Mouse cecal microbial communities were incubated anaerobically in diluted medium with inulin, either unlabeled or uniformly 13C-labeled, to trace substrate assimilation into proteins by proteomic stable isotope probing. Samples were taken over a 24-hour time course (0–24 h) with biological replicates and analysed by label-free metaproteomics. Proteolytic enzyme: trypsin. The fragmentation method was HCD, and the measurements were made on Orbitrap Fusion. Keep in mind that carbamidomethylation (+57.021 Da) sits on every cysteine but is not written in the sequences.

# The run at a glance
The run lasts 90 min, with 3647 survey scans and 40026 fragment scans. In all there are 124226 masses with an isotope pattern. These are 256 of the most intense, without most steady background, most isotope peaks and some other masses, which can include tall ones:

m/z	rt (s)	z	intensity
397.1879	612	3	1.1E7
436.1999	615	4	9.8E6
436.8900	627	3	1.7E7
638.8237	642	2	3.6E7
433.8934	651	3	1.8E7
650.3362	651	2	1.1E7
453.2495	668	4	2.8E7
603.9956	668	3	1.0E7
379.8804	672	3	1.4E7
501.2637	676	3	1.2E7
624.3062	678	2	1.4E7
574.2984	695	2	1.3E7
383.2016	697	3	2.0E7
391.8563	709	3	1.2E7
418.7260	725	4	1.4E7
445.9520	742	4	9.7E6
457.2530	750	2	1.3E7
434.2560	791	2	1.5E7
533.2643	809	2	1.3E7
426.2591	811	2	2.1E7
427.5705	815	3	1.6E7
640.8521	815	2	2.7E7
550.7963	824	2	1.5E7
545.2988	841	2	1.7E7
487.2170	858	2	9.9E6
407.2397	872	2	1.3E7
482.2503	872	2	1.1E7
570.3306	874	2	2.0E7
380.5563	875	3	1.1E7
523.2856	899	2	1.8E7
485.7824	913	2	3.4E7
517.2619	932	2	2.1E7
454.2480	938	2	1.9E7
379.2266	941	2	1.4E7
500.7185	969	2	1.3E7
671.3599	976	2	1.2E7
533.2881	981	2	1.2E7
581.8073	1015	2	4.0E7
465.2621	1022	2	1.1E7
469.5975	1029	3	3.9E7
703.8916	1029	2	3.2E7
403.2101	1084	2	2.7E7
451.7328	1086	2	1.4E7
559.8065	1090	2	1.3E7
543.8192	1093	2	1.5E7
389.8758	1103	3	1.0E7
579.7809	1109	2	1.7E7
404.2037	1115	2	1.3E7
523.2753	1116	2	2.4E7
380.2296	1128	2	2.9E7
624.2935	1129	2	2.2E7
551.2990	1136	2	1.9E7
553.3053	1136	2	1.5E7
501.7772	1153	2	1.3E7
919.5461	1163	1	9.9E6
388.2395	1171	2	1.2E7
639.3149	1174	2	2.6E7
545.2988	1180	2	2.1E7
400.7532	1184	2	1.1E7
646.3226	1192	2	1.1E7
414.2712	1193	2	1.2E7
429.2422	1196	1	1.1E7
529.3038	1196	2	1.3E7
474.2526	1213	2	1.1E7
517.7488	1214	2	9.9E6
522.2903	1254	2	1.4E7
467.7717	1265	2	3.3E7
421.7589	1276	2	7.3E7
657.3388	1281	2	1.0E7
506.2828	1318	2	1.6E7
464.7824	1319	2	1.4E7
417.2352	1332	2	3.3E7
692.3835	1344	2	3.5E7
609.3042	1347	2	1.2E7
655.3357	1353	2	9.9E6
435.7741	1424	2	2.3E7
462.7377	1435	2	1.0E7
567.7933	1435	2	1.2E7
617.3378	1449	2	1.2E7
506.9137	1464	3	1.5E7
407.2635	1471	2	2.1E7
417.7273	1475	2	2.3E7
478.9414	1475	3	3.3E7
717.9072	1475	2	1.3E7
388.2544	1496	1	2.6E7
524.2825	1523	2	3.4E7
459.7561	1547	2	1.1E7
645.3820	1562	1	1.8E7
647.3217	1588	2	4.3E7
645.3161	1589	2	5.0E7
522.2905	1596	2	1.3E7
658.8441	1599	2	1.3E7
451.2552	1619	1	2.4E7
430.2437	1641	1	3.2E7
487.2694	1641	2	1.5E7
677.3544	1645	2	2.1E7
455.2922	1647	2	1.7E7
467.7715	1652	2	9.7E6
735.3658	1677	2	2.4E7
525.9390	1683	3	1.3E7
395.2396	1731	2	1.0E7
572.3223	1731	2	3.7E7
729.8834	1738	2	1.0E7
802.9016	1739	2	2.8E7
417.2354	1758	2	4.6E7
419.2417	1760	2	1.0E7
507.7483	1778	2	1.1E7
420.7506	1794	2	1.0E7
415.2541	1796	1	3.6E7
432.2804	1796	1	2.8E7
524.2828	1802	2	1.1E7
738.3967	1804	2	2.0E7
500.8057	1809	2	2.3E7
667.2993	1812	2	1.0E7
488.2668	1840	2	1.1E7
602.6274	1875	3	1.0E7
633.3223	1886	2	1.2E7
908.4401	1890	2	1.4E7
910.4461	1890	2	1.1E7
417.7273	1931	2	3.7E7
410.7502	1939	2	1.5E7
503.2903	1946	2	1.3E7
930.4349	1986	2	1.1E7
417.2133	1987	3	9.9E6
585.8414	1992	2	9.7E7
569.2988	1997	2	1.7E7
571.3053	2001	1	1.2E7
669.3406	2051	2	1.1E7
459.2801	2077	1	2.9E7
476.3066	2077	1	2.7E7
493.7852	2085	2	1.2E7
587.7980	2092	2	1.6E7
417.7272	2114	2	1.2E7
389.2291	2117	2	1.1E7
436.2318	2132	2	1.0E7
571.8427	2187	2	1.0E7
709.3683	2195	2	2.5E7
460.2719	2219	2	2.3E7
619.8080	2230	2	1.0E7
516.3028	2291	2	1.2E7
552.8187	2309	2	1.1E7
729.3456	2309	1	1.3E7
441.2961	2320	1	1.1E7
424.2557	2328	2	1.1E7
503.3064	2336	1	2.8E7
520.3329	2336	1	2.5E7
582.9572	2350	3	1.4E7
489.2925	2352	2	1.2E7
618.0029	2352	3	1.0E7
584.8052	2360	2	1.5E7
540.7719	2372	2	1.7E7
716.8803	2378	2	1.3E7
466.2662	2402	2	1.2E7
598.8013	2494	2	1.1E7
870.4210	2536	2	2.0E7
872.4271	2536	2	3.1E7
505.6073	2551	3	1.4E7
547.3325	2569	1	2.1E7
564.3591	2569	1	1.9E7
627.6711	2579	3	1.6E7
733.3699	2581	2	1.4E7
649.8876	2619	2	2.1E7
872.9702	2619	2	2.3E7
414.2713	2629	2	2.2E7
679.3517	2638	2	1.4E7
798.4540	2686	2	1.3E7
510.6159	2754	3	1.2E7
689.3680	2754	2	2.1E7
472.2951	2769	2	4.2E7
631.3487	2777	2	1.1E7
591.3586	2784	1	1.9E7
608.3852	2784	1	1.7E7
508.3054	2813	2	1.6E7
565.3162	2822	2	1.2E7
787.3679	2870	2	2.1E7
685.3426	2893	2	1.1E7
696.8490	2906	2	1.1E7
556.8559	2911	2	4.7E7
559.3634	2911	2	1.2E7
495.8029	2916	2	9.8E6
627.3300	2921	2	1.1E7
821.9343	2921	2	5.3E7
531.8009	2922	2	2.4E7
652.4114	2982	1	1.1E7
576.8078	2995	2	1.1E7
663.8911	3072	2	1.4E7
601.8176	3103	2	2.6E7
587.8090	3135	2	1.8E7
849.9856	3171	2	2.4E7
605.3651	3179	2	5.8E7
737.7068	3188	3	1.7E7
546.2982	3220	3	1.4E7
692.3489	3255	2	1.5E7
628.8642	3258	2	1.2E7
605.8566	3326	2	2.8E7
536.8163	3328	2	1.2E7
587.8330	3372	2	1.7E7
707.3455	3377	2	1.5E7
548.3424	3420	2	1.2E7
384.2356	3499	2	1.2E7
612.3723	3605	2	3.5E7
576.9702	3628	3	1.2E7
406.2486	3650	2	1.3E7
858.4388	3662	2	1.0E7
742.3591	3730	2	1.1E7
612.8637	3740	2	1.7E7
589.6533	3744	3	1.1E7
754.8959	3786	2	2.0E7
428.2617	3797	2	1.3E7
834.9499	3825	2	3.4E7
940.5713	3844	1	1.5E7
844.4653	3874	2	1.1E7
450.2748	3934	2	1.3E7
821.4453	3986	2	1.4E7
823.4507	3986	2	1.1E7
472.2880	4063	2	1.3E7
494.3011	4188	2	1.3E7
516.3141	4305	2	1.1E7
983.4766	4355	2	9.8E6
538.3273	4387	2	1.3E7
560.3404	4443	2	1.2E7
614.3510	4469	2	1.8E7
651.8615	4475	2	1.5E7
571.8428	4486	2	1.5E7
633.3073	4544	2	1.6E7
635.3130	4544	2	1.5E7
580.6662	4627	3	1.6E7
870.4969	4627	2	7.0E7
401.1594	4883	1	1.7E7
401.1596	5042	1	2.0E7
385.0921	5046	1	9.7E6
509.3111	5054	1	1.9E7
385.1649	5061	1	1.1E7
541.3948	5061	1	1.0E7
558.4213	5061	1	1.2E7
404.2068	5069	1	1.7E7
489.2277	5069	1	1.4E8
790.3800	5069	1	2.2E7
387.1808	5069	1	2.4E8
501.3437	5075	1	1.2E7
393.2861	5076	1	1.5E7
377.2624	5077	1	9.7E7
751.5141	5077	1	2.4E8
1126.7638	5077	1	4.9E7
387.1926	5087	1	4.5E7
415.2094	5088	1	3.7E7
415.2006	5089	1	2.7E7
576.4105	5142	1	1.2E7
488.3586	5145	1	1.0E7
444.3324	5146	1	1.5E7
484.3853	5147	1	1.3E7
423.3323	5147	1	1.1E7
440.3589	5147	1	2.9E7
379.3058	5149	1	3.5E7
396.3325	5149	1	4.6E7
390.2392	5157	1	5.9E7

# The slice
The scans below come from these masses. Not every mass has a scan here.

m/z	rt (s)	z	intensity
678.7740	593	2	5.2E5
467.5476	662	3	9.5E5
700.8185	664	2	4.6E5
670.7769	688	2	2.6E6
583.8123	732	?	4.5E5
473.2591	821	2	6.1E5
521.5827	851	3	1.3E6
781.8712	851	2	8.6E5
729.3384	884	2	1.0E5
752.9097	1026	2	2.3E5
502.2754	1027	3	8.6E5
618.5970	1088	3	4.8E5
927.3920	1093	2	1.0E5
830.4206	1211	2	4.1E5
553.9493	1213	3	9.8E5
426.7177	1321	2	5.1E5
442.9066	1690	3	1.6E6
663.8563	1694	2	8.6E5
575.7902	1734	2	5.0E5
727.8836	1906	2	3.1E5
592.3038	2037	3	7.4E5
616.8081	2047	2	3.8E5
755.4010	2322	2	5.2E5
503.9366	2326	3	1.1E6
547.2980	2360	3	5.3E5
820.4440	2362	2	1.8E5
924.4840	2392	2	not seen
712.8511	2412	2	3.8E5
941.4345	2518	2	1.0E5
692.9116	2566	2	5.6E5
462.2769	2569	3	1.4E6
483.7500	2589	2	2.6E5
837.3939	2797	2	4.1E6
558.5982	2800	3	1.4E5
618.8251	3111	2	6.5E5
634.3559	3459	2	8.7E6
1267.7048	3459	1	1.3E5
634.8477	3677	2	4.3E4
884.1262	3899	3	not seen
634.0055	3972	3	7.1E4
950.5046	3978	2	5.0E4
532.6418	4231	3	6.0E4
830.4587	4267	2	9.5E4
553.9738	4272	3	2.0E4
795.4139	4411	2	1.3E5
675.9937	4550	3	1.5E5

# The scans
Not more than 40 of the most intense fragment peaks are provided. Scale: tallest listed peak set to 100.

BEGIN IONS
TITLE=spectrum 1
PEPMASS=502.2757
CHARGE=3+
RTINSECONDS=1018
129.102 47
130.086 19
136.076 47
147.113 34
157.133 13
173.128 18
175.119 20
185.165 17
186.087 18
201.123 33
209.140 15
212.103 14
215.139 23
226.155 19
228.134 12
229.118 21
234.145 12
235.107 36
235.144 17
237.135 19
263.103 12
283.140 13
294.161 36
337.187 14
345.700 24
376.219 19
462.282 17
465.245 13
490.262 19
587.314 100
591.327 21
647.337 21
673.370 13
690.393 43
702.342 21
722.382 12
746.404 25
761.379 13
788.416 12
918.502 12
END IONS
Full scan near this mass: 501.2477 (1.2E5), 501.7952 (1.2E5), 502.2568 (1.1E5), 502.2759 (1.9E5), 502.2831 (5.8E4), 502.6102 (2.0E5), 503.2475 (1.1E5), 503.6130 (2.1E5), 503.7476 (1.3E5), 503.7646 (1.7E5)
Fragment ions: 147.113 y1; 234.145 y2; 376.219 y4; 490.262 y5; 587.314 y6; 294.161 y6²⁺; 702.342 y7; 226.155 b2; 462.282 b4; 690.393 b6; 345.700 b6²⁺; 918.502 b8; 129.102 y1-H2O; 130.086 y1-NH3; 673.370 b6-NH3; 337.187 b6-NH3²⁺; 186.087 int(NA); 201.123 int(LD-CO); 209.140 int(HV-CO); 212.103 int(PN); 229.118 int(LD); 237.135 int(HV); 283.140 int(PNA); 465.245 int(HVLD)
Call: KPHVLDIDPNAASK (confidence 0.99)

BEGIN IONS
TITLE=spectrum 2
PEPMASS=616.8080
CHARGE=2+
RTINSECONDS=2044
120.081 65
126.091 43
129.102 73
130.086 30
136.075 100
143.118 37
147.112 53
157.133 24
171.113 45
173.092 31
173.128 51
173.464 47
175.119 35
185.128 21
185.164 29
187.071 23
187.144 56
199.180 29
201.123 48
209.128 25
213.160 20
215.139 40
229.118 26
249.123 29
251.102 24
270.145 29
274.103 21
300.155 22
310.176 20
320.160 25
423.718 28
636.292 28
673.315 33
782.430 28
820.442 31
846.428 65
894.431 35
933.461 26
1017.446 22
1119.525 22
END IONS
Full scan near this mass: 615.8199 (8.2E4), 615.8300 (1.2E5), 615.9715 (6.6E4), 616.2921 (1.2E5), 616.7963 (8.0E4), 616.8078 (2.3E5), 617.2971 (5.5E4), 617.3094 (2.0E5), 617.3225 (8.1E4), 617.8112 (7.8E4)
Fragment ions: 175.119 y1; 636.292 y4; 846.428 y6; 423.718 y6²⁺; 933.461 y7; 1119.525 y9; 171.113 b2; 300.155 b3; 782.430 y6-CH4SO; 143.118 a2; 274.103 int(GES)
Call: IGESPLWM(+15.99)QR (confidence 0.99)

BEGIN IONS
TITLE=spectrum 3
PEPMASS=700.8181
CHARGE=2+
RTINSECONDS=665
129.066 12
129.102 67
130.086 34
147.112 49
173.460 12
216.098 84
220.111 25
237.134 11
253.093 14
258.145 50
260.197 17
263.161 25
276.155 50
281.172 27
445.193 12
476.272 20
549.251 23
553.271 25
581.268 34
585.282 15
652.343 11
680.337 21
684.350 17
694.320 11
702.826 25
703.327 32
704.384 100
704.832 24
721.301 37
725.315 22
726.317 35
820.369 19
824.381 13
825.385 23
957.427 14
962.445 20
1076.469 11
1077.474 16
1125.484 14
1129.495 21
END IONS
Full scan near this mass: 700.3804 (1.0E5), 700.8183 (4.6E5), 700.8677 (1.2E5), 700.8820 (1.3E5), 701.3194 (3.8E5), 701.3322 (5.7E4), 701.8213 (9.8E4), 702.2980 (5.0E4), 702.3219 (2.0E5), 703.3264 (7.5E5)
Fragment ions: 147.112 y1; 276.155 y2; 549.251 y5; 721.301 y7; 820.369 y8; 957.427 y9; 216.098 b2; 581.268 b5; 680.337 b6; 1125.484 b11; 129.102 y1-H2O; 130.086 y1-NH3; 258.145 y2-H2O; 553.271 a5; 652.343 a6
Call: TNLDHVGDGTDEK (confidence 0.99)

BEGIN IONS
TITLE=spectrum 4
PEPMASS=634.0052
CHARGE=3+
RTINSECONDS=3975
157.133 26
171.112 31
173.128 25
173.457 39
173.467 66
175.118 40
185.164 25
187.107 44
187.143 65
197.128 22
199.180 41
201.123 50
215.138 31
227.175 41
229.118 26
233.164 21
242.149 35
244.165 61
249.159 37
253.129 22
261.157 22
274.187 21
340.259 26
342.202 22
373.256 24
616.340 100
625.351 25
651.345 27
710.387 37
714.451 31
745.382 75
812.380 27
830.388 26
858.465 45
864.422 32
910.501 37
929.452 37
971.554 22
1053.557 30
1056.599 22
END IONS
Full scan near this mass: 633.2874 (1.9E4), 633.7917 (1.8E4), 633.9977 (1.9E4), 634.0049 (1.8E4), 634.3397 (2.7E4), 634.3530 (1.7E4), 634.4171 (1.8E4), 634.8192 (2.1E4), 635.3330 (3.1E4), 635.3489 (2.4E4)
Fragment ions: 175.118 y1; 274.187 y2; 373.256 y3; 616.340 y6; 745.382 y7; 858.465 y8; 971.554 y9; 830.388 b9; 929.452 b10; 812.380 b9-H2O; 171.112 a2; 242.149 a3
Call: TPAGTTAETVLLEGADVVR (confidence 0.90)

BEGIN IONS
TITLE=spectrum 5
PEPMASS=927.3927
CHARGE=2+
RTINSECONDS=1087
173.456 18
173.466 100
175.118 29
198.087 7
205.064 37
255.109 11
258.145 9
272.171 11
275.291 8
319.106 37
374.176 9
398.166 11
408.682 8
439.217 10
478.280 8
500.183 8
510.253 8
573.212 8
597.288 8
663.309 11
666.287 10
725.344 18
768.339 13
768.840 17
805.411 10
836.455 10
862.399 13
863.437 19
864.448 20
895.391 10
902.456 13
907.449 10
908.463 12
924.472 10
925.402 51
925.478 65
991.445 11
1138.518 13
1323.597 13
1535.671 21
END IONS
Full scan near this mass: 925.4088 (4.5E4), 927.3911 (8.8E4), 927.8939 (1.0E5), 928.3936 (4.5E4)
Fragment ions: 439.217 y3; 510.253 y4; 597.288 y5; 725.344 y7; 862.399 y8; 991.445 y9; 1138.518 y10; 1323.597 y12; 1535.671 y14; 768.339 y14²⁺; 205.064 b2; 319.106 b3; 258.145 y2-H2O; 255.109 b3-CH4SO; 895.391 p-CH4SO²⁺; 398.166 int(PDGQ); 768.840 y14²⁺ M+1
Call: M(+15.99)GNPDGQFEHGASAYEK (confidence 0.99)

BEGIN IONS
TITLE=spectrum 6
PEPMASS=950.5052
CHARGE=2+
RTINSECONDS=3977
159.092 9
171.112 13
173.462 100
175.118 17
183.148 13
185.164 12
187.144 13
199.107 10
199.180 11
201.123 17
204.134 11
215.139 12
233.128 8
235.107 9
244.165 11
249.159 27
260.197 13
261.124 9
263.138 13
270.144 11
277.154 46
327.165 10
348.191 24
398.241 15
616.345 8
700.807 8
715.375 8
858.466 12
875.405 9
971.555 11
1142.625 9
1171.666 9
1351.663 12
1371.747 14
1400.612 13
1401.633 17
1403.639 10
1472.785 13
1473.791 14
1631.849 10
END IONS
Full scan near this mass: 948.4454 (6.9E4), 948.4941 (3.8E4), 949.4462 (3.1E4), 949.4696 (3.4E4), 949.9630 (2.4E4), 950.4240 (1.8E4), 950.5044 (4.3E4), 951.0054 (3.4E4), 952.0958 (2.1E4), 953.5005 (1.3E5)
Same neutral mass as scan 4, in a different charge state and at about the same time. The peaks in common include scan 4's y1, y6, y8 and y9.
Fragment ions: 175.118 y1; 616.345 y6; 858.466 y8; 971.555 y9; 1171.666 y11; 1371.747 y13; 1472.785 y14; 199.107 b2; 270.144 b3; 327.165 b4; 171.112 a2; 1473.791 y14 M+1
Call: TPAGTTAETVLLEGADVVR (confidence 0.99)

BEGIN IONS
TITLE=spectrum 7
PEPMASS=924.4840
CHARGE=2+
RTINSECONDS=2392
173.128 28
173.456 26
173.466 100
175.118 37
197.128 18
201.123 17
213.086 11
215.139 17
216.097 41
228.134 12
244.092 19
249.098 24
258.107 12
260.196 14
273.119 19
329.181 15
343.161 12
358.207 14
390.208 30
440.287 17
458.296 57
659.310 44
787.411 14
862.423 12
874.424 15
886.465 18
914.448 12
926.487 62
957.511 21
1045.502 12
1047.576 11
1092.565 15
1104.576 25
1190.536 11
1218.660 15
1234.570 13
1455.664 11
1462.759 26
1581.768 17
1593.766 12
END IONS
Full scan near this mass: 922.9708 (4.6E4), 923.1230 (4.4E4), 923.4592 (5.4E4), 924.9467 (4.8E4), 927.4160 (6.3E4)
Fragment ions: 175.118 y1; 390.208 y4; 659.310 y7; 787.411 y8; 886.465 y9; 957.511 y10; 1104.576 y11; 1462.759 y15; 216.097 b2; 273.119 b3; 874.424 b9-NH3; 228.134 int(GIG); 329.181 int(TGIG)
Call: NTGIGSTIFAVKPGDGSAR (confidence 0.99)

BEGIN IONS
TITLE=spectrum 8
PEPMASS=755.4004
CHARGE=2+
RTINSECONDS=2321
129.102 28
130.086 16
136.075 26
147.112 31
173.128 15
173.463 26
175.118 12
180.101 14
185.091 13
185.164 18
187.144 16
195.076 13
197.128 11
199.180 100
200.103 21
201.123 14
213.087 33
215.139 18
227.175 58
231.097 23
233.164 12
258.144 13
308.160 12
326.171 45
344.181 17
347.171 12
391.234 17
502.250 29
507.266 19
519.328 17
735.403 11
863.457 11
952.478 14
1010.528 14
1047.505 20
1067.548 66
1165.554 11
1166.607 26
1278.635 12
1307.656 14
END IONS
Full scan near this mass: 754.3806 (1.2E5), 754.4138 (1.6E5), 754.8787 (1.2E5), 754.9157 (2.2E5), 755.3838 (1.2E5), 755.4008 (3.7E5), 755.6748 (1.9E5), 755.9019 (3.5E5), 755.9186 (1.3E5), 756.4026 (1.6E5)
Fragment ions: 147.112 y1; 391.234 y3; 519.328 y4; 735.403 y6; 863.457 y7; 1010.528 y8; 1067.548 y9; 1166.607 y10; 231.097 b2; 344.181 b3; 129.102 y1-H2O; 130.086 y1-NH3; 213.087 b2-H2O; 326.171 b3-H2O
Call: ETIVGFQTDKPFK (confidence 0.99)

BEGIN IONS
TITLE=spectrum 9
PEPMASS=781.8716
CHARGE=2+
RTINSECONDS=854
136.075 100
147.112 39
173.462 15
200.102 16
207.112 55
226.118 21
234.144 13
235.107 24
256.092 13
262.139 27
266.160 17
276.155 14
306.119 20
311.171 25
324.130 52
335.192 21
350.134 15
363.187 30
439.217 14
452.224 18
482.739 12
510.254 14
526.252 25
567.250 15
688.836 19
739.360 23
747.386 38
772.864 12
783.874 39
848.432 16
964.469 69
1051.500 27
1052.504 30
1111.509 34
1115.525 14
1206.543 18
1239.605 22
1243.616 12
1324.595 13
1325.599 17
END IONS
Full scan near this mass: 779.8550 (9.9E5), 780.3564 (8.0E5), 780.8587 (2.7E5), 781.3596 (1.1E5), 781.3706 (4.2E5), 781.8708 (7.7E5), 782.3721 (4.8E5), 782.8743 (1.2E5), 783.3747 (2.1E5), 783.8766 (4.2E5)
Fragment ions: 147.112 y1; 262.139 y2; 363.187 y3; 526.252 y4; 1111.509 y9; 1239.605 y10; 688.836 y11²⁺; 324.130 b3; 452.224 b4; 567.250 b5; 306.119 b3-H2O; 772.864 p-H2O²⁺; 266.160 int(HK); 136.075 imm(Y)
Call: DAHKDIEVEYTDK (confidence 0.99)

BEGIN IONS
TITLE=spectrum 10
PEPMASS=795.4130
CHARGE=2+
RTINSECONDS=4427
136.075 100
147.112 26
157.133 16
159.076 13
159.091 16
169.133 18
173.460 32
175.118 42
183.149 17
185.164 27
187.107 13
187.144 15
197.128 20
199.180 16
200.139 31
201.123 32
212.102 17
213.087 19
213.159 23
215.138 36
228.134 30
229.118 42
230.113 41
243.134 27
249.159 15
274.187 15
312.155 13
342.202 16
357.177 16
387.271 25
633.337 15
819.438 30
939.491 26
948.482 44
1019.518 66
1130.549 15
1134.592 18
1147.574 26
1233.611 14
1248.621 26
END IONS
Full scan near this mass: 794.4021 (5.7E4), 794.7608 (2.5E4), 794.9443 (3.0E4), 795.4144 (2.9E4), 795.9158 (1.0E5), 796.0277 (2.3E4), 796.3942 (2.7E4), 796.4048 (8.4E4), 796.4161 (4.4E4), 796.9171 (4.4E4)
Fragment ions: 175.118 y1; 274.187 y2; 387.271 y3; 633.337 y5; 819.438 y7; 948.482 y8; 1019.518 y9; 1147.574 y10; 1248.621 y11; 229.118 b2; 342.202 b3; 1130.549 y10-NH3; 201.123 a2; 185.164 int(IV-CO); 187.107 int(SV); 187.144 int(LT-CO); 197.128 int(LT-H2O); 212.102 int(TQ-H2O); 213.159 int(IV); 215.138 int(LT); 230.113 int(TQ)
Call: IDLTQAESVMDIVR (confidence 0.99)

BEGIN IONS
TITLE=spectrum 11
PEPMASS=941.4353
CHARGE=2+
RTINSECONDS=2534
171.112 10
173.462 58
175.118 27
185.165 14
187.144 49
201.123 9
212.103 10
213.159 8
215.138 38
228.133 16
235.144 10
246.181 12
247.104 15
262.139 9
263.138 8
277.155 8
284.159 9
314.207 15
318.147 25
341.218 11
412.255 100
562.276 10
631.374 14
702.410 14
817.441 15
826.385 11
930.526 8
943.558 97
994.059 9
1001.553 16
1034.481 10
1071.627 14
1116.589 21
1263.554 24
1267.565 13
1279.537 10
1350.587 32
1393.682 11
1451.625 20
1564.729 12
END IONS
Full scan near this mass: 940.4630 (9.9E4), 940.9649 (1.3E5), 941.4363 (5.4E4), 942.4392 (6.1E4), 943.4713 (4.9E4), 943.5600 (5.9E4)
Fragment ions: 175.118 y1; 562.276 y5; 1034.481 y9; 1263.554 y12; 1350.587 y13; 1451.625 y14; 1564.729 y15; 171.112 b2; 318.147 b3
Call: IGM(+15.99)LTSGGDCQALNAAMR (confidence 0.90)

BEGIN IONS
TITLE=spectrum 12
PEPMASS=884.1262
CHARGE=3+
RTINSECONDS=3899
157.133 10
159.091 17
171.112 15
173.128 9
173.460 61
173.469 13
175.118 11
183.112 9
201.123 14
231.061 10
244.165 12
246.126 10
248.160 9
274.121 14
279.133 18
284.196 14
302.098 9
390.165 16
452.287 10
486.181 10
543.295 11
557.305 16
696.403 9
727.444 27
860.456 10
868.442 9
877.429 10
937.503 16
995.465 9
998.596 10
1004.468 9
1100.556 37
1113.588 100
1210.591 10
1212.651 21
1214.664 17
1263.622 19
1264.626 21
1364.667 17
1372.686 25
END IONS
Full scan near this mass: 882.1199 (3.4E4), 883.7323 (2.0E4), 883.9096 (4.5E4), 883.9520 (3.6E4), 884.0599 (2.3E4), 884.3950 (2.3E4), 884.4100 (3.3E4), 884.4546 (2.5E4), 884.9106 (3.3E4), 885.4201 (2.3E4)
Fragment ions: nothing assigned
Call: no peptide assigned

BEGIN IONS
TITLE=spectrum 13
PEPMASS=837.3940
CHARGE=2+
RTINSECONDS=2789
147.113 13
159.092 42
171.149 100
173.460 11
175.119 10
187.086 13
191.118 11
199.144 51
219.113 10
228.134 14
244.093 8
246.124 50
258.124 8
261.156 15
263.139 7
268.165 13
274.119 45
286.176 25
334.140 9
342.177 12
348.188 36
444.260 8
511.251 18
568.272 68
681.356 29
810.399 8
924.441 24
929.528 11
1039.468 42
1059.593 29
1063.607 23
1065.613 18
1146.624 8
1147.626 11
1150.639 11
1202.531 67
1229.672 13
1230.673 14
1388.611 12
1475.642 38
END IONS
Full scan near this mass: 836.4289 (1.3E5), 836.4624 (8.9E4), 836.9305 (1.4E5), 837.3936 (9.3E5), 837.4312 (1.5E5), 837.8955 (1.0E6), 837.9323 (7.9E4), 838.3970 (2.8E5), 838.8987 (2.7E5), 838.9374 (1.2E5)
Fragment ions: 147.113 y1; 261.156 y2; 348.188 y3; 511.251 y4; 568.272 y5; 681.356 y6; 810.399 y7; 924.441 y8; 1039.468 y9; 1202.531 y10; 1388.611 y11; 1475.642 y12; 199.144 b2; 286.176 b3; 268.165 b3-H2O; 171.149 a2; 244.093 int(NE); 246.124 int(SW-CO); 274.119 int(SW); 159.092 imm(W)
Call: VVSWYDNEIGYSNK (confidence 0.99)

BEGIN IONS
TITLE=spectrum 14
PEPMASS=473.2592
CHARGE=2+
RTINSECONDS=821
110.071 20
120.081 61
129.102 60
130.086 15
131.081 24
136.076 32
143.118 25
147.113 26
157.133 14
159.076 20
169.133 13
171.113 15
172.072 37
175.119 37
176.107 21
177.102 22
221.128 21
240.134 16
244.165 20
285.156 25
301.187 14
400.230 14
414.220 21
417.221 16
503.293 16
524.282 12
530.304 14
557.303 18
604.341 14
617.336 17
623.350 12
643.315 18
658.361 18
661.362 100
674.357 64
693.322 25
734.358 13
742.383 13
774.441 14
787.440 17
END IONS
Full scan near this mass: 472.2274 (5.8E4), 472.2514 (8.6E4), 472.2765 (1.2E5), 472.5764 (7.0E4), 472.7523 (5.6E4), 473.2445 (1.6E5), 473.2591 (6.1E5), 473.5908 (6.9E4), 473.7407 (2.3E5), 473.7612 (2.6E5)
Fragment ions: 175.119 y1; 503.293 y5; 604.341 y6; 661.362 y7; 774.441 y8; 172.072 b2; 285.156 b3
Call: NGIGTGSIAR (confidence 0.90)

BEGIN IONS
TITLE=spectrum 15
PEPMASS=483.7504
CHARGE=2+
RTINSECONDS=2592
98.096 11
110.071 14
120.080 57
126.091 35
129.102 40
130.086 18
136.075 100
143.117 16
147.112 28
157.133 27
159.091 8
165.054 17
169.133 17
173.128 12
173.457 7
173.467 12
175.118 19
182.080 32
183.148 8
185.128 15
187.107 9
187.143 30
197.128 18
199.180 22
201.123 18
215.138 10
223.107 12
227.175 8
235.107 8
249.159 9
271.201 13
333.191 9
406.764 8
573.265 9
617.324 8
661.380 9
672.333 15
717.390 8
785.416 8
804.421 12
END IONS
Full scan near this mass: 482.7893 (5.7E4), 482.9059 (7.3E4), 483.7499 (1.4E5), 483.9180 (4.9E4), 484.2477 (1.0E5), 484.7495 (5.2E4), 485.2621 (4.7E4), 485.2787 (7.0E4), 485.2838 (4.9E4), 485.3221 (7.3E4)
Fragment ions: 182.080 y1; 197.128 b2; 672.333 b6; 785.416 b7; 169.133 a2; 573.265 int(PPSYQ); 136.075 imm(Y)
Call: VPPSYQLY (confidence 0.40)

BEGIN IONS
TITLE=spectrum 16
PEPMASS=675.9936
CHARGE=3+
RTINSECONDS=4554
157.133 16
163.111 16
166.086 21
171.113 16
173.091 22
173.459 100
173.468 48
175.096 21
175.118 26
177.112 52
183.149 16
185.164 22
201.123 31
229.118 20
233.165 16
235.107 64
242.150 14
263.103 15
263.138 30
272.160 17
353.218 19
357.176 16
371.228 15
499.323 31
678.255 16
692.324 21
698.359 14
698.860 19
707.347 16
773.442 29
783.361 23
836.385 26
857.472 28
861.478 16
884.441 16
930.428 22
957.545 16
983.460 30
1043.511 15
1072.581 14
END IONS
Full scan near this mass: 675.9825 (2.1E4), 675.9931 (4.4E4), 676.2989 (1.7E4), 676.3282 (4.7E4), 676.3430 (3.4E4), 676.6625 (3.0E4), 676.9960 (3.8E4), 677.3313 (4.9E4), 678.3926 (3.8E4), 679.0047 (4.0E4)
Fragment ions: 175.118 y1; 707.347 y6; 836.385 y7; 983.460 y8; 783.361 b7; 930.428 b8; 1043.511 b9
Call: DRDGEPLFLFENAFAER (confidence 0.90)

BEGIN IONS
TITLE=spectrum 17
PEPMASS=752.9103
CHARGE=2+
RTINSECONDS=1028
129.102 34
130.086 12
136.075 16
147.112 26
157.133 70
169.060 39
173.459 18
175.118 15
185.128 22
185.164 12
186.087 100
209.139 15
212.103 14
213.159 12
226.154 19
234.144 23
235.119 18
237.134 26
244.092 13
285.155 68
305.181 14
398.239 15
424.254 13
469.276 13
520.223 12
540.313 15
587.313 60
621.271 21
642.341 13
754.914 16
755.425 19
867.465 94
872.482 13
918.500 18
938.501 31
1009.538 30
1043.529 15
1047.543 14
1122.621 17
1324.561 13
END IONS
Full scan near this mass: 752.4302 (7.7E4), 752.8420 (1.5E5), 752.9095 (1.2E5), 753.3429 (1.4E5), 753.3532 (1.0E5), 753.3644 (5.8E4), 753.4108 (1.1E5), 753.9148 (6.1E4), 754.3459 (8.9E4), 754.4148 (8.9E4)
Same neutral mass as scan 1, in a different charge state and at about the same time. Recurring here: scan 1's b2, b8, y1, y2 and y6.
Fragment ions: 147.112 y1; 234.144 y2; 305.181 y3; 587.313 y6; 1043.529 y10; 226.154 b2; 918.500 b8; 129.102 y1-H2O; 130.086 y1-NH3
Call: KPHVLDIDPNAASK (confidence 0.90)

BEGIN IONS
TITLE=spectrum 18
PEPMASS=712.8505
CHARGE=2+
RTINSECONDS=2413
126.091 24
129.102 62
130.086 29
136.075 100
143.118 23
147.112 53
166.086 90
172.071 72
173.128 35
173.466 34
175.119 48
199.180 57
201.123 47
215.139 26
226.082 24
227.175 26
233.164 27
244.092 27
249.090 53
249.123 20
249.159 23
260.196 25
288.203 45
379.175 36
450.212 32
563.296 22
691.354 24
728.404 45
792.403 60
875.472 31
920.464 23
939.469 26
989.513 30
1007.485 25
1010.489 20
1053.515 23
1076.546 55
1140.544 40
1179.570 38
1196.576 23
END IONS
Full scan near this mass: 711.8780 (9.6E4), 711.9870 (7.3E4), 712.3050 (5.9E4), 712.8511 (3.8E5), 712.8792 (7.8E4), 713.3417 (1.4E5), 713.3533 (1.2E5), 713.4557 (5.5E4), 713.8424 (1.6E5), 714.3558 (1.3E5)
Fragment ions: 175.119 y1; 379.175 y3; 450.212 y4; 563.296 y5; 691.354 y6; 792.403 y7; 939.469 y8; 1053.515 y9; 1140.544 y10; 172.071 b2; 728.404 y7-CH4SO; 875.472 y8-CH4SO; 989.513 y9-CH4SO; 1076.546 y10-CH4SO
Call: GNISNFTQLAGM(+15.99)R (confidence 0.99)

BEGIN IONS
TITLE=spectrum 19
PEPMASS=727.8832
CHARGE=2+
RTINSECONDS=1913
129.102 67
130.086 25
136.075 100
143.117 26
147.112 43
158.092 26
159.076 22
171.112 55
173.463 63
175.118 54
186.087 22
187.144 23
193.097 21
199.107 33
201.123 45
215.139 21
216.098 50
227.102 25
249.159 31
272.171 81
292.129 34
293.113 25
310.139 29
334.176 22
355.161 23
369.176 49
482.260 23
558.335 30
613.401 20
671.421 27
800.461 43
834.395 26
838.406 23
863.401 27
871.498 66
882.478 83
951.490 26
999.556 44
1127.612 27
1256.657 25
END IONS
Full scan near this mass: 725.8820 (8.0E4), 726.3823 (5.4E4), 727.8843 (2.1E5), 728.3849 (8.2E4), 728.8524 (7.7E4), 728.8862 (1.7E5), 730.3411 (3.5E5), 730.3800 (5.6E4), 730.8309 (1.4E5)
Fragment ions: 175.118 y1; 558.335 y5; 671.421 y6; 800.461 y7; 871.498 y8; 999.556 y9; 1127.612 y10; 1256.657 y11; 199.107 b2; 158.092 y1-NH3; 310.139 b3-H2O; 171.112 a2; 355.161 int(PEQ)
Call: TPEQQAELANVVR (confidence 0.99)

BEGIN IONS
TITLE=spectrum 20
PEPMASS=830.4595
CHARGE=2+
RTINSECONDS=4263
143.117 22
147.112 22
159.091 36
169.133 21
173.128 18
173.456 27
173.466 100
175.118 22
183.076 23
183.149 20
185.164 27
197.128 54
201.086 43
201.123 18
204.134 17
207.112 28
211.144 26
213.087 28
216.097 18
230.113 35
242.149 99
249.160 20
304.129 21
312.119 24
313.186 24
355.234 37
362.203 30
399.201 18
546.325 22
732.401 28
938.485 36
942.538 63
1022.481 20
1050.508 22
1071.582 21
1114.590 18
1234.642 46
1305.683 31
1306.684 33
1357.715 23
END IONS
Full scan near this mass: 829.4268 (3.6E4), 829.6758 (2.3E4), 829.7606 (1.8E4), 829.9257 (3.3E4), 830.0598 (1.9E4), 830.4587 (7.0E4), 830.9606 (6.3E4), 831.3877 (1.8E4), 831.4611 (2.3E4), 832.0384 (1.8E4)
Fragment ions: 147.112 y1; 204.134 y2; 362.203 y4; 546.325 y6; 732.401 y7; 942.538 y9; 1071.582 y10; 1234.642 y11; 1305.683 y12; 242.149 b3; 355.234 b4; 1114.590 b10; 216.097 int(GTG); 159.091 imm(W); 1306.684 y12 M+1
Call: AAVIAYEPIWAIGTGK (confidence 0.99)

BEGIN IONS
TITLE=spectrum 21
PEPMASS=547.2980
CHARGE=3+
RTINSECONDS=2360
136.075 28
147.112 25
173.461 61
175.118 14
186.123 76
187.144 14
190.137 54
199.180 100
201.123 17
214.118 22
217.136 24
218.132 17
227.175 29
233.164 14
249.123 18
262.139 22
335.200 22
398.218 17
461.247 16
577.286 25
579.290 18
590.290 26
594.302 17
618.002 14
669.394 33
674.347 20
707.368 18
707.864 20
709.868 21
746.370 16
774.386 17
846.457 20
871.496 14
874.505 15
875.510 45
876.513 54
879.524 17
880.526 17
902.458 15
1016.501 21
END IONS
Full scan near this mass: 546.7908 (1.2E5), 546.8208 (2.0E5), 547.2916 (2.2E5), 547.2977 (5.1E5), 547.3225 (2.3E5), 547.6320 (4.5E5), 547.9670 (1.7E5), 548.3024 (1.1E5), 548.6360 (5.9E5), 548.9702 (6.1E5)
Fragment ions: 147.112 y1; 262.139 y2; 746.370 y6; 902.458 y8; 1016.501 y9; 577.286 y10²⁺; 707.368 y12²⁺; 227.175 b2; 876.513 b8-H2O; 199.180 a2; 398.218 int(LFH); 707.864 y12²⁺ M+1
Call: IILFHNGVIQQDDK (confidence 0.99)

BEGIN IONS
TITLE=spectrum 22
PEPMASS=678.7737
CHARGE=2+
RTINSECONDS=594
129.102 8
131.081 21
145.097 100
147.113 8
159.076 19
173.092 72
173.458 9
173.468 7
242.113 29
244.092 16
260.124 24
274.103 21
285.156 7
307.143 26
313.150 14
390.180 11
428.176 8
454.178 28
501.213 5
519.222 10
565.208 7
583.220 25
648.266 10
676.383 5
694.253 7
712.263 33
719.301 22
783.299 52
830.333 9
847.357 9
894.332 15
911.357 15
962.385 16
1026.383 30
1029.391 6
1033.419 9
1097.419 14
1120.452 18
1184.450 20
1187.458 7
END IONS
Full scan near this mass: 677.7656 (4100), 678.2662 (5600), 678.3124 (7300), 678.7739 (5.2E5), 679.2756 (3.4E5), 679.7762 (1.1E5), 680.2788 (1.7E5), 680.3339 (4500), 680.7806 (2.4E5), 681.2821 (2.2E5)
Fragment ions: 147.113 y1; 307.143 y2; 454.178 y3; 583.220 y4; 712.263 y5; 783.299 y6; 911.357 y7; 1026.383 y8; 1097.419 y9; 1184.450 y10; 173.092 b2; 260.124 b3; 129.102 y1-H2O; 390.180 y3-CH4SO; 519.222 y4-CH4SO; 565.208 y4-H2O; 648.266 y5-CH4SO; 694.253 y5-H2O; 719.301 y6-CH4SO; 847.357 y7-CH4SO; 894.332 y7-NH3; 962.385 y8-CH4SO; 1033.419 y9-CH4SO; 1120.452 y10-CH4SO; 242.113 b3-H2O; 313.150 b4-H2O; 428.176 b5-H2O; 145.097 a2; 131.081 int(AS-CO); 159.076 int(AS); 244.092 int(DQ); 274.103 int(SAD)
Call: TASADQAEEM(+15.99)CK (confidence 0.99)

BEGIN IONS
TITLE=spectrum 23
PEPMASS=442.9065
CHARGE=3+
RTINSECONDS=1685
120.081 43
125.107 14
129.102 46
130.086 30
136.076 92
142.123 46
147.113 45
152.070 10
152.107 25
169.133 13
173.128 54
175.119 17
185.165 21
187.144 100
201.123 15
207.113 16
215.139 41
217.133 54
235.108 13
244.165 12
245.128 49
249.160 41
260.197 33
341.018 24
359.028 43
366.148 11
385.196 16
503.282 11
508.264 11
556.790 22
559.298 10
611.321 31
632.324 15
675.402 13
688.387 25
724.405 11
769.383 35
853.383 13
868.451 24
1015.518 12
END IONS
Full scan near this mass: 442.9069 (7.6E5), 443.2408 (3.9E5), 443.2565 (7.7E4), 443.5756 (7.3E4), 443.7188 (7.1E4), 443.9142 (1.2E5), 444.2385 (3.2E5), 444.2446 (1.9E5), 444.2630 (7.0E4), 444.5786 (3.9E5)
Fragment ions: 147.113 y1; 260.197 y2; 503.282 y4; 632.324 y5; 769.383 y6; 385.196 y6²⁺; 868.451 y7; 1015.518 y8; 508.264 y8²⁺; 556.790 y9²⁺; 215.139 b2; 129.102 y1-H2O; 130.086 y1-NH3; 187.144 a2; 120.081 imm(F)
Call: LTPFVHENELK (confidence 0.99)

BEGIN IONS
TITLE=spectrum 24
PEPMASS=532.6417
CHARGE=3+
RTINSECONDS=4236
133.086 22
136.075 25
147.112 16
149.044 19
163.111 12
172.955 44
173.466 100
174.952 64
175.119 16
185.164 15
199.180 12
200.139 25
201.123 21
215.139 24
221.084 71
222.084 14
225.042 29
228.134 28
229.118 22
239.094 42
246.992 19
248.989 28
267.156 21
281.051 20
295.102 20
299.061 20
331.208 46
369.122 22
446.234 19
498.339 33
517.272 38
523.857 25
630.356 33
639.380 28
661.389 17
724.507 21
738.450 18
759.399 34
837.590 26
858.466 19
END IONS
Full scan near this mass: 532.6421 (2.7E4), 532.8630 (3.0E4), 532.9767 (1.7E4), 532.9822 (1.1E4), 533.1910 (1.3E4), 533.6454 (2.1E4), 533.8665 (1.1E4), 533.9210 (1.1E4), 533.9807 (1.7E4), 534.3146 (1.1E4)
Fragment ions: 175.119 y1; 331.208 y3; 446.234 y4; 517.272 y5; 630.356 y6; 759.399 y7; 858.466 y8; 228.134 b2; 639.380 b6; 738.450 b7; 200.139 a2
Call: VQQLVAVVELADGVR (confidence 0.99)

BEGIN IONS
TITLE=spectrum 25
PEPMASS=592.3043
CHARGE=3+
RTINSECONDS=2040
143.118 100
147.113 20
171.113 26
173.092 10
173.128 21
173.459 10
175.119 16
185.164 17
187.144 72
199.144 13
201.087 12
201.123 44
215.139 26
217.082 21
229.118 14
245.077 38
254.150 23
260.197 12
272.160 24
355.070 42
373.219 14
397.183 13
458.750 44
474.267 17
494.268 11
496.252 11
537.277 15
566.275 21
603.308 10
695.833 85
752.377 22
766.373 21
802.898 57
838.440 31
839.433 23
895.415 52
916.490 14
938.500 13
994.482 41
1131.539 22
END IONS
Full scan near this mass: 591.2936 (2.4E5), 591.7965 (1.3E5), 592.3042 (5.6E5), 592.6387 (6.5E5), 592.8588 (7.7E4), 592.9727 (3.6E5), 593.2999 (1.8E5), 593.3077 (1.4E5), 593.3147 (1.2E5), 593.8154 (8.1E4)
Fragment ions: 175.119 y1; 1131.539 y10; 566.275 y10²⁺; 229.118 b2; 201.123 a2
Call: IDTNKATATNGYVYSR at M+1 (confidence 0.30)

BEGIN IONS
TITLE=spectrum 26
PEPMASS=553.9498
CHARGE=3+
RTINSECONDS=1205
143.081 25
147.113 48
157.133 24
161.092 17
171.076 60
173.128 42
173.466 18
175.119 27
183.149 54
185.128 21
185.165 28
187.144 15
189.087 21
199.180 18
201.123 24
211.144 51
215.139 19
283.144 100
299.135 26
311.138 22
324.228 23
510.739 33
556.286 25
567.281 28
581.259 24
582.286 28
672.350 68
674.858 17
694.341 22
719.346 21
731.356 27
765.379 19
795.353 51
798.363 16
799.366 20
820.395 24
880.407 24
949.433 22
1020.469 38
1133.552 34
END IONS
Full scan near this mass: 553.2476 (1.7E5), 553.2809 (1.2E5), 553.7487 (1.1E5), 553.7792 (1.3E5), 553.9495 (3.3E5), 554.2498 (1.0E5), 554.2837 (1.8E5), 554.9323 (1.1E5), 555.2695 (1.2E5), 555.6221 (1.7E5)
Fragment ions: 147.113 y1; 582.286 y6; 719.346 y7; 820.395 y8; 949.433 y9; 1020.469 y10; 510.739 y10²⁺; 1133.552 y11; 567.281 y11²⁺; 672.350 y13²⁺; 189.087 b2; 201.123 y2-NH3; 171.076 b2-H2O; 299.135 b3-H2O; 161.092 a2; 157.133 int(LA-CO); 183.149 int(PL-CO); 185.128 int(LA); 211.144 int(PL); 324.228 int(PLL)
Call: STQPLLAETHGGYSAK (confidence 0.99)

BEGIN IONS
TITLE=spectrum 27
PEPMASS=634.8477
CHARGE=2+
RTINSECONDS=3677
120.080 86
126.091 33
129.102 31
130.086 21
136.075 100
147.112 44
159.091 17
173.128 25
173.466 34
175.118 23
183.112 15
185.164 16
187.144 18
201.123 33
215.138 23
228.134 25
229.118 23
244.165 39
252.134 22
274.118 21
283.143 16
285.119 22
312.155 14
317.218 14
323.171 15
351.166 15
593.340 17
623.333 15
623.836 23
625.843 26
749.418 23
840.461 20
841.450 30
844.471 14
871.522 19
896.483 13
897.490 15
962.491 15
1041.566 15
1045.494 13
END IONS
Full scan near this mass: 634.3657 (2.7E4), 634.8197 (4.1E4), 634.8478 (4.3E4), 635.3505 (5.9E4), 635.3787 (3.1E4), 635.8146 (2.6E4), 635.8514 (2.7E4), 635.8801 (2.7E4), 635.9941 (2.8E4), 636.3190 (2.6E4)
Fragment ions: 147.112 y1; 840.461 y7; 229.118 b2; 129.102 y1-H2O; 130.086 y1-NH3; 312.155 b3-H2O; 201.123 a2; 625.843 p-H2O²⁺; 120.080 imm(F)
Call: IN(+0.98)TVLQSAFFK (confidence 0.45); else INTVLQ(+0.98)SAFFK (confidence 0.05)
Positional isomers that this scan does not fully resolve.

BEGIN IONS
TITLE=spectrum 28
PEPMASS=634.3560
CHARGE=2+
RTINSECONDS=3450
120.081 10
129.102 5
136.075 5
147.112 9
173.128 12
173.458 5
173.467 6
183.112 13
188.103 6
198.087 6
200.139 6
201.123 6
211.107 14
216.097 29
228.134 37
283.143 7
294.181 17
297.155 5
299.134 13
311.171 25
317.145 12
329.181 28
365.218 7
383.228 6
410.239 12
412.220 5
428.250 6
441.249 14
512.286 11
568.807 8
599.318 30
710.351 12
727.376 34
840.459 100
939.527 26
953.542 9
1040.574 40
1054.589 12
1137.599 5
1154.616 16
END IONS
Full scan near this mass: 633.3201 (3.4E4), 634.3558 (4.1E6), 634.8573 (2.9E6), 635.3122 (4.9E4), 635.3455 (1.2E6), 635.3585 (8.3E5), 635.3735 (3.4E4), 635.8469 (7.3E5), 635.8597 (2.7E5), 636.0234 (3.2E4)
Fragment ions: 147.112 y1; 294.181 y2; 441.249 y3; 512.286 y4; 599.318 y5; 727.376 y6; 840.459 y7; 939.527 y8; 1040.574 y9; 1154.616 y10; 228.134 b2; 329.181 b3; 428.250 b4; 129.102 y1-H2O; 710.351 y6-NH3; 412.220 y7-NH3²⁺; 1137.599 y10-NH3; 568.807 y10-H2O²⁺; 211.107 b2-NH3; 311.171 b3-H2O; 410.239 b4-H2O; 200.139 a2; 173.128 int(TV-CO); 183.112 int(TV-H2O); 188.103 int(NT-CO); 198.087 int(NT-H2O); 201.123 int(TV); 216.097 int(NT); 120.081 imm(F)
Call: INTVLQSAFFK (confidence 0.99)

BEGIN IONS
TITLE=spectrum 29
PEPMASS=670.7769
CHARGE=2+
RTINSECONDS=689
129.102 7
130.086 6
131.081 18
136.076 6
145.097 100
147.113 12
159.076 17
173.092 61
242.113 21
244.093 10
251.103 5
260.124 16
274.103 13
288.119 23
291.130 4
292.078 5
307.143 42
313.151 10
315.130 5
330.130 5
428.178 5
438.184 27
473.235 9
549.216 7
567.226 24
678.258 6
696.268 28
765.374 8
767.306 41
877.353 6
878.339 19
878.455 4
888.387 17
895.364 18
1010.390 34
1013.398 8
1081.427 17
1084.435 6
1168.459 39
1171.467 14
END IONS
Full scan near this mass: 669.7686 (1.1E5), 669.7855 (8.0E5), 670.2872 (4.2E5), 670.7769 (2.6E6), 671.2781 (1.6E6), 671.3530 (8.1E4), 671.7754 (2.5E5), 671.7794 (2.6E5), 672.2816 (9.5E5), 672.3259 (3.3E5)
Against scan 22, this peptide measures about 15.99 Da lighter. Recurring here: scan 22's b2, b3, y1 and y2. Moved by the same mass: that scan's y3 to 438.184, y4 to 567.226, y5 to 696.268, y6 to 767.306, y7 to 895.364.
Fragment ions: 147.113 y1; 307.143 y2; 438.184 y3; 567.226 y4; 696.268 y5; 767.306 y6; 895.364 y7; 1010.390 y8; 1081.427 y9; 1168.459 y10; 173.092 b2; 260.124 b3; 129.102 y1-H2O; 130.086 y1-NH3; 549.216 y4-H2O; 678.258 y5-H2O; 877.353 y7-H2O; 878.339 y7-NH3; 242.113 b3-H2O; 313.151 b4-H2O; 428.178 b5-H2O; 145.097 a2; 131.081 int(AS-CO); 159.076 int(AS); 244.093 int(DQ); 274.103 int(SAD); 292.078 int(MC); 315.130 int(ADQ); 330.130 int(AEE)
Call: TASADQAEEMCK (confidence 0.99)

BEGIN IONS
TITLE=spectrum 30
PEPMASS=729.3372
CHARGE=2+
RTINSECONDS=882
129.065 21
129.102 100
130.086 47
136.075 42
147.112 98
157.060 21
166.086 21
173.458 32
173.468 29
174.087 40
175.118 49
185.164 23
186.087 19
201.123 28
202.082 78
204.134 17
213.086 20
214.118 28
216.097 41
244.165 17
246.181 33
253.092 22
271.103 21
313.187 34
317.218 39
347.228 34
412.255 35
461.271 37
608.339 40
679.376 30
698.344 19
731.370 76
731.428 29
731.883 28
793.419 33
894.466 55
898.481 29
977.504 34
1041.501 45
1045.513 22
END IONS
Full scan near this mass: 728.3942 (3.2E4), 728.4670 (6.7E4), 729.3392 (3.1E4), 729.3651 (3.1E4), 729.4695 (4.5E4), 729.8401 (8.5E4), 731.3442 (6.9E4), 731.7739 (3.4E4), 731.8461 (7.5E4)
Fragment ions: 147.112 y1; 246.181 y2; 347.228 y3; 461.271 y4; 608.339 y5; 679.376 y6; 793.419 y7; 894.466 y8; 1041.501 y9; 202.082 b2; 129.102 y1-H2O; 130.086 y1-NH3; 977.504 y9-CH4SO; 271.103 b3-H2O; 174.087 a2; 186.087 int(NA); 201.123 int(TV); 216.097 int(SQ)
Call: NSSQM(+15.99)TNAFNTVK (confidence 0.99)

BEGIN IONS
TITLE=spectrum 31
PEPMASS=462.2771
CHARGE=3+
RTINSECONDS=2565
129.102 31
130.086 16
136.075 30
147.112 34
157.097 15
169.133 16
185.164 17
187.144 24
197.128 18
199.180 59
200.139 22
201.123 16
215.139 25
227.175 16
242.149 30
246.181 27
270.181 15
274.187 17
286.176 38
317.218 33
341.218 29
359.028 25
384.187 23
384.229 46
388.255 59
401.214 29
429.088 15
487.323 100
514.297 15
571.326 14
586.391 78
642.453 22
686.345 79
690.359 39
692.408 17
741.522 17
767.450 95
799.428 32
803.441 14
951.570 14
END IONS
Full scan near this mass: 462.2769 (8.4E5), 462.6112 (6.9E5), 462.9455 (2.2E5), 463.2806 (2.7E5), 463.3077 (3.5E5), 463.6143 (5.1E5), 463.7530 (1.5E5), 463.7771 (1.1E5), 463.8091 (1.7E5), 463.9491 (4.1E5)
Fragment ions: 147.112 y1; 246.181 y2; 317.218 y3; 388.255 y4; 487.323 y5; 586.391 y6; 401.214 b4; 514.297 b5; 686.345 b7; 799.428 b8; 129.102 y1-H2O; 130.086 y1-NH3; 384.187 b4-NH3; 242.149 int(VAA); 270.181 int(VVA); 341.218 int(VVAA)
Call: KTGNIGDIVVAAVK (confidence 0.99)

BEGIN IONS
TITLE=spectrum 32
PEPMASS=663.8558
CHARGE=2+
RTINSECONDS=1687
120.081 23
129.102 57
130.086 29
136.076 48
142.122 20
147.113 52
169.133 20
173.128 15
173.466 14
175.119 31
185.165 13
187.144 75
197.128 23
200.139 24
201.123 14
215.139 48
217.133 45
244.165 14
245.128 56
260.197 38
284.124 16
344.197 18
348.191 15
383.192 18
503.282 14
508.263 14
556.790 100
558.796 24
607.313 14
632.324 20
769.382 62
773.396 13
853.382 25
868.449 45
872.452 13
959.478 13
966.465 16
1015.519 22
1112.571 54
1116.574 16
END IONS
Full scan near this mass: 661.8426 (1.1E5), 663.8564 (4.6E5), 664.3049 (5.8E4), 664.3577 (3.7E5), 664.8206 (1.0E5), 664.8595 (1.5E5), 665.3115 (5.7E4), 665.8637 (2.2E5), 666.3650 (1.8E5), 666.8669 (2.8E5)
Same neutral mass as scan 23, in a different charge state and at about the same time. Recurring here: scan 23's y2, y4, y5, y6, y7, y8, y8²⁺ and y9²⁺.
Fragment ions: 147.113 y1; 260.197 y2; 503.282 y4; 632.324 y5; 769.382 y6; 868.449 y7; 1015.519 y8; 508.263 y8²⁺; 1112.571 y9; 556.790 y9²⁺; 607.313 y10²⁺; 215.139 b2; 129.102 y1-H2O; 130.086 y1-NH3; 197.128 b2-H2O; 187.144 a2; 217.133 int(PF-CO); 245.128 int(PF); 344.197 int(PFV); 120.081 imm(F)
Call: LTPFVHENELK (confidence 0.99)

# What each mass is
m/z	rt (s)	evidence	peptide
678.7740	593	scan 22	TASADQAEEM(+15.99)CK
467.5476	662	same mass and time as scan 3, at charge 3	TNLDHVGDGTDEK
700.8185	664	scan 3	TNLDHVGDGTDEK
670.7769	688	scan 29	TASADQAEEMCK
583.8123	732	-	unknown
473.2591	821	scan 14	NGIGTGSIAR
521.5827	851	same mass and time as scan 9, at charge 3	DAHKDIEVEYTDK
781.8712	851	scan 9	DAHKDIEVEYTDK
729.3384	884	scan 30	NSSQM(+15.99)TNAFNTVK
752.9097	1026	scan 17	KPHVLDIDPNAASK
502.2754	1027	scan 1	KPHVLDIDPNAASK
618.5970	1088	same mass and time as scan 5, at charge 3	M(+15.99)GNPDGQFEHGASAYEK
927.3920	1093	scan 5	M(+15.99)GNPDGQFEHGASAYEK
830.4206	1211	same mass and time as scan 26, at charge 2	STQPLLAETHGGYSAK
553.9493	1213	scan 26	STQPLLAETHGGYSAK
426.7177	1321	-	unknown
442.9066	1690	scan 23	LTPFVHENELK
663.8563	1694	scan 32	LTPFVHENELK
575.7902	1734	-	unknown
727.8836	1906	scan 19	TPEQQAELANVVR
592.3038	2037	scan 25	IDTNKATATNGYVYSR at M+1 (only a guess)
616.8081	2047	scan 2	IGESPLWM(+15.99)QR
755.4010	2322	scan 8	ETIVGFQTDKPFK
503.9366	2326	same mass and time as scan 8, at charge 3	ETIVGFQTDKPFK
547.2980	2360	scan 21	IILFHNGVIQQDDK
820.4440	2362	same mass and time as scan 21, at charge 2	IILFHNGVIQQDDK
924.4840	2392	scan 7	NTGIGSTIFAVKPGDGSAR
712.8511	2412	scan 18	GNISNFTQLAGM(+15.99)R
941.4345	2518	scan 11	IGM(+15.99)LTSGGDCQALNAAMR
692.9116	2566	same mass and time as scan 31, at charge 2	KTGNIGDIVVAAVK
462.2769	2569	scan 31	KTGNIGDIVVAAVK
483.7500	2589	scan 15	VPPSYQLY (only a guess)
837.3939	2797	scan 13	VVSWYDNEIGYSNK
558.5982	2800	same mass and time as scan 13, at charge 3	VVSWYDNEIGYSNK
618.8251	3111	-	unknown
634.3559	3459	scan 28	INTVLQSAFFK
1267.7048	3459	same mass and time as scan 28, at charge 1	INTVLQSAFFK
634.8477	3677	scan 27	IN(+0.98)TVLQSAFFK (only a guess)
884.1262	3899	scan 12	unknown
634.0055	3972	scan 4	TPAGTTAETVLLEGADVVR
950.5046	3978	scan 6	TPAGTTAETVLLEGADVVR
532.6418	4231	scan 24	VQQLVAVVELADGVR
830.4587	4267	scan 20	AAVIAYEPIWAIGTGK
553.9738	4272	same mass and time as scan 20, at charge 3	AAVIAYEPIWAIGTGK
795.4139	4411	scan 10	IDLTQAESVMDIVR
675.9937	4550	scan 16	DRDGEPLFLFENAFAER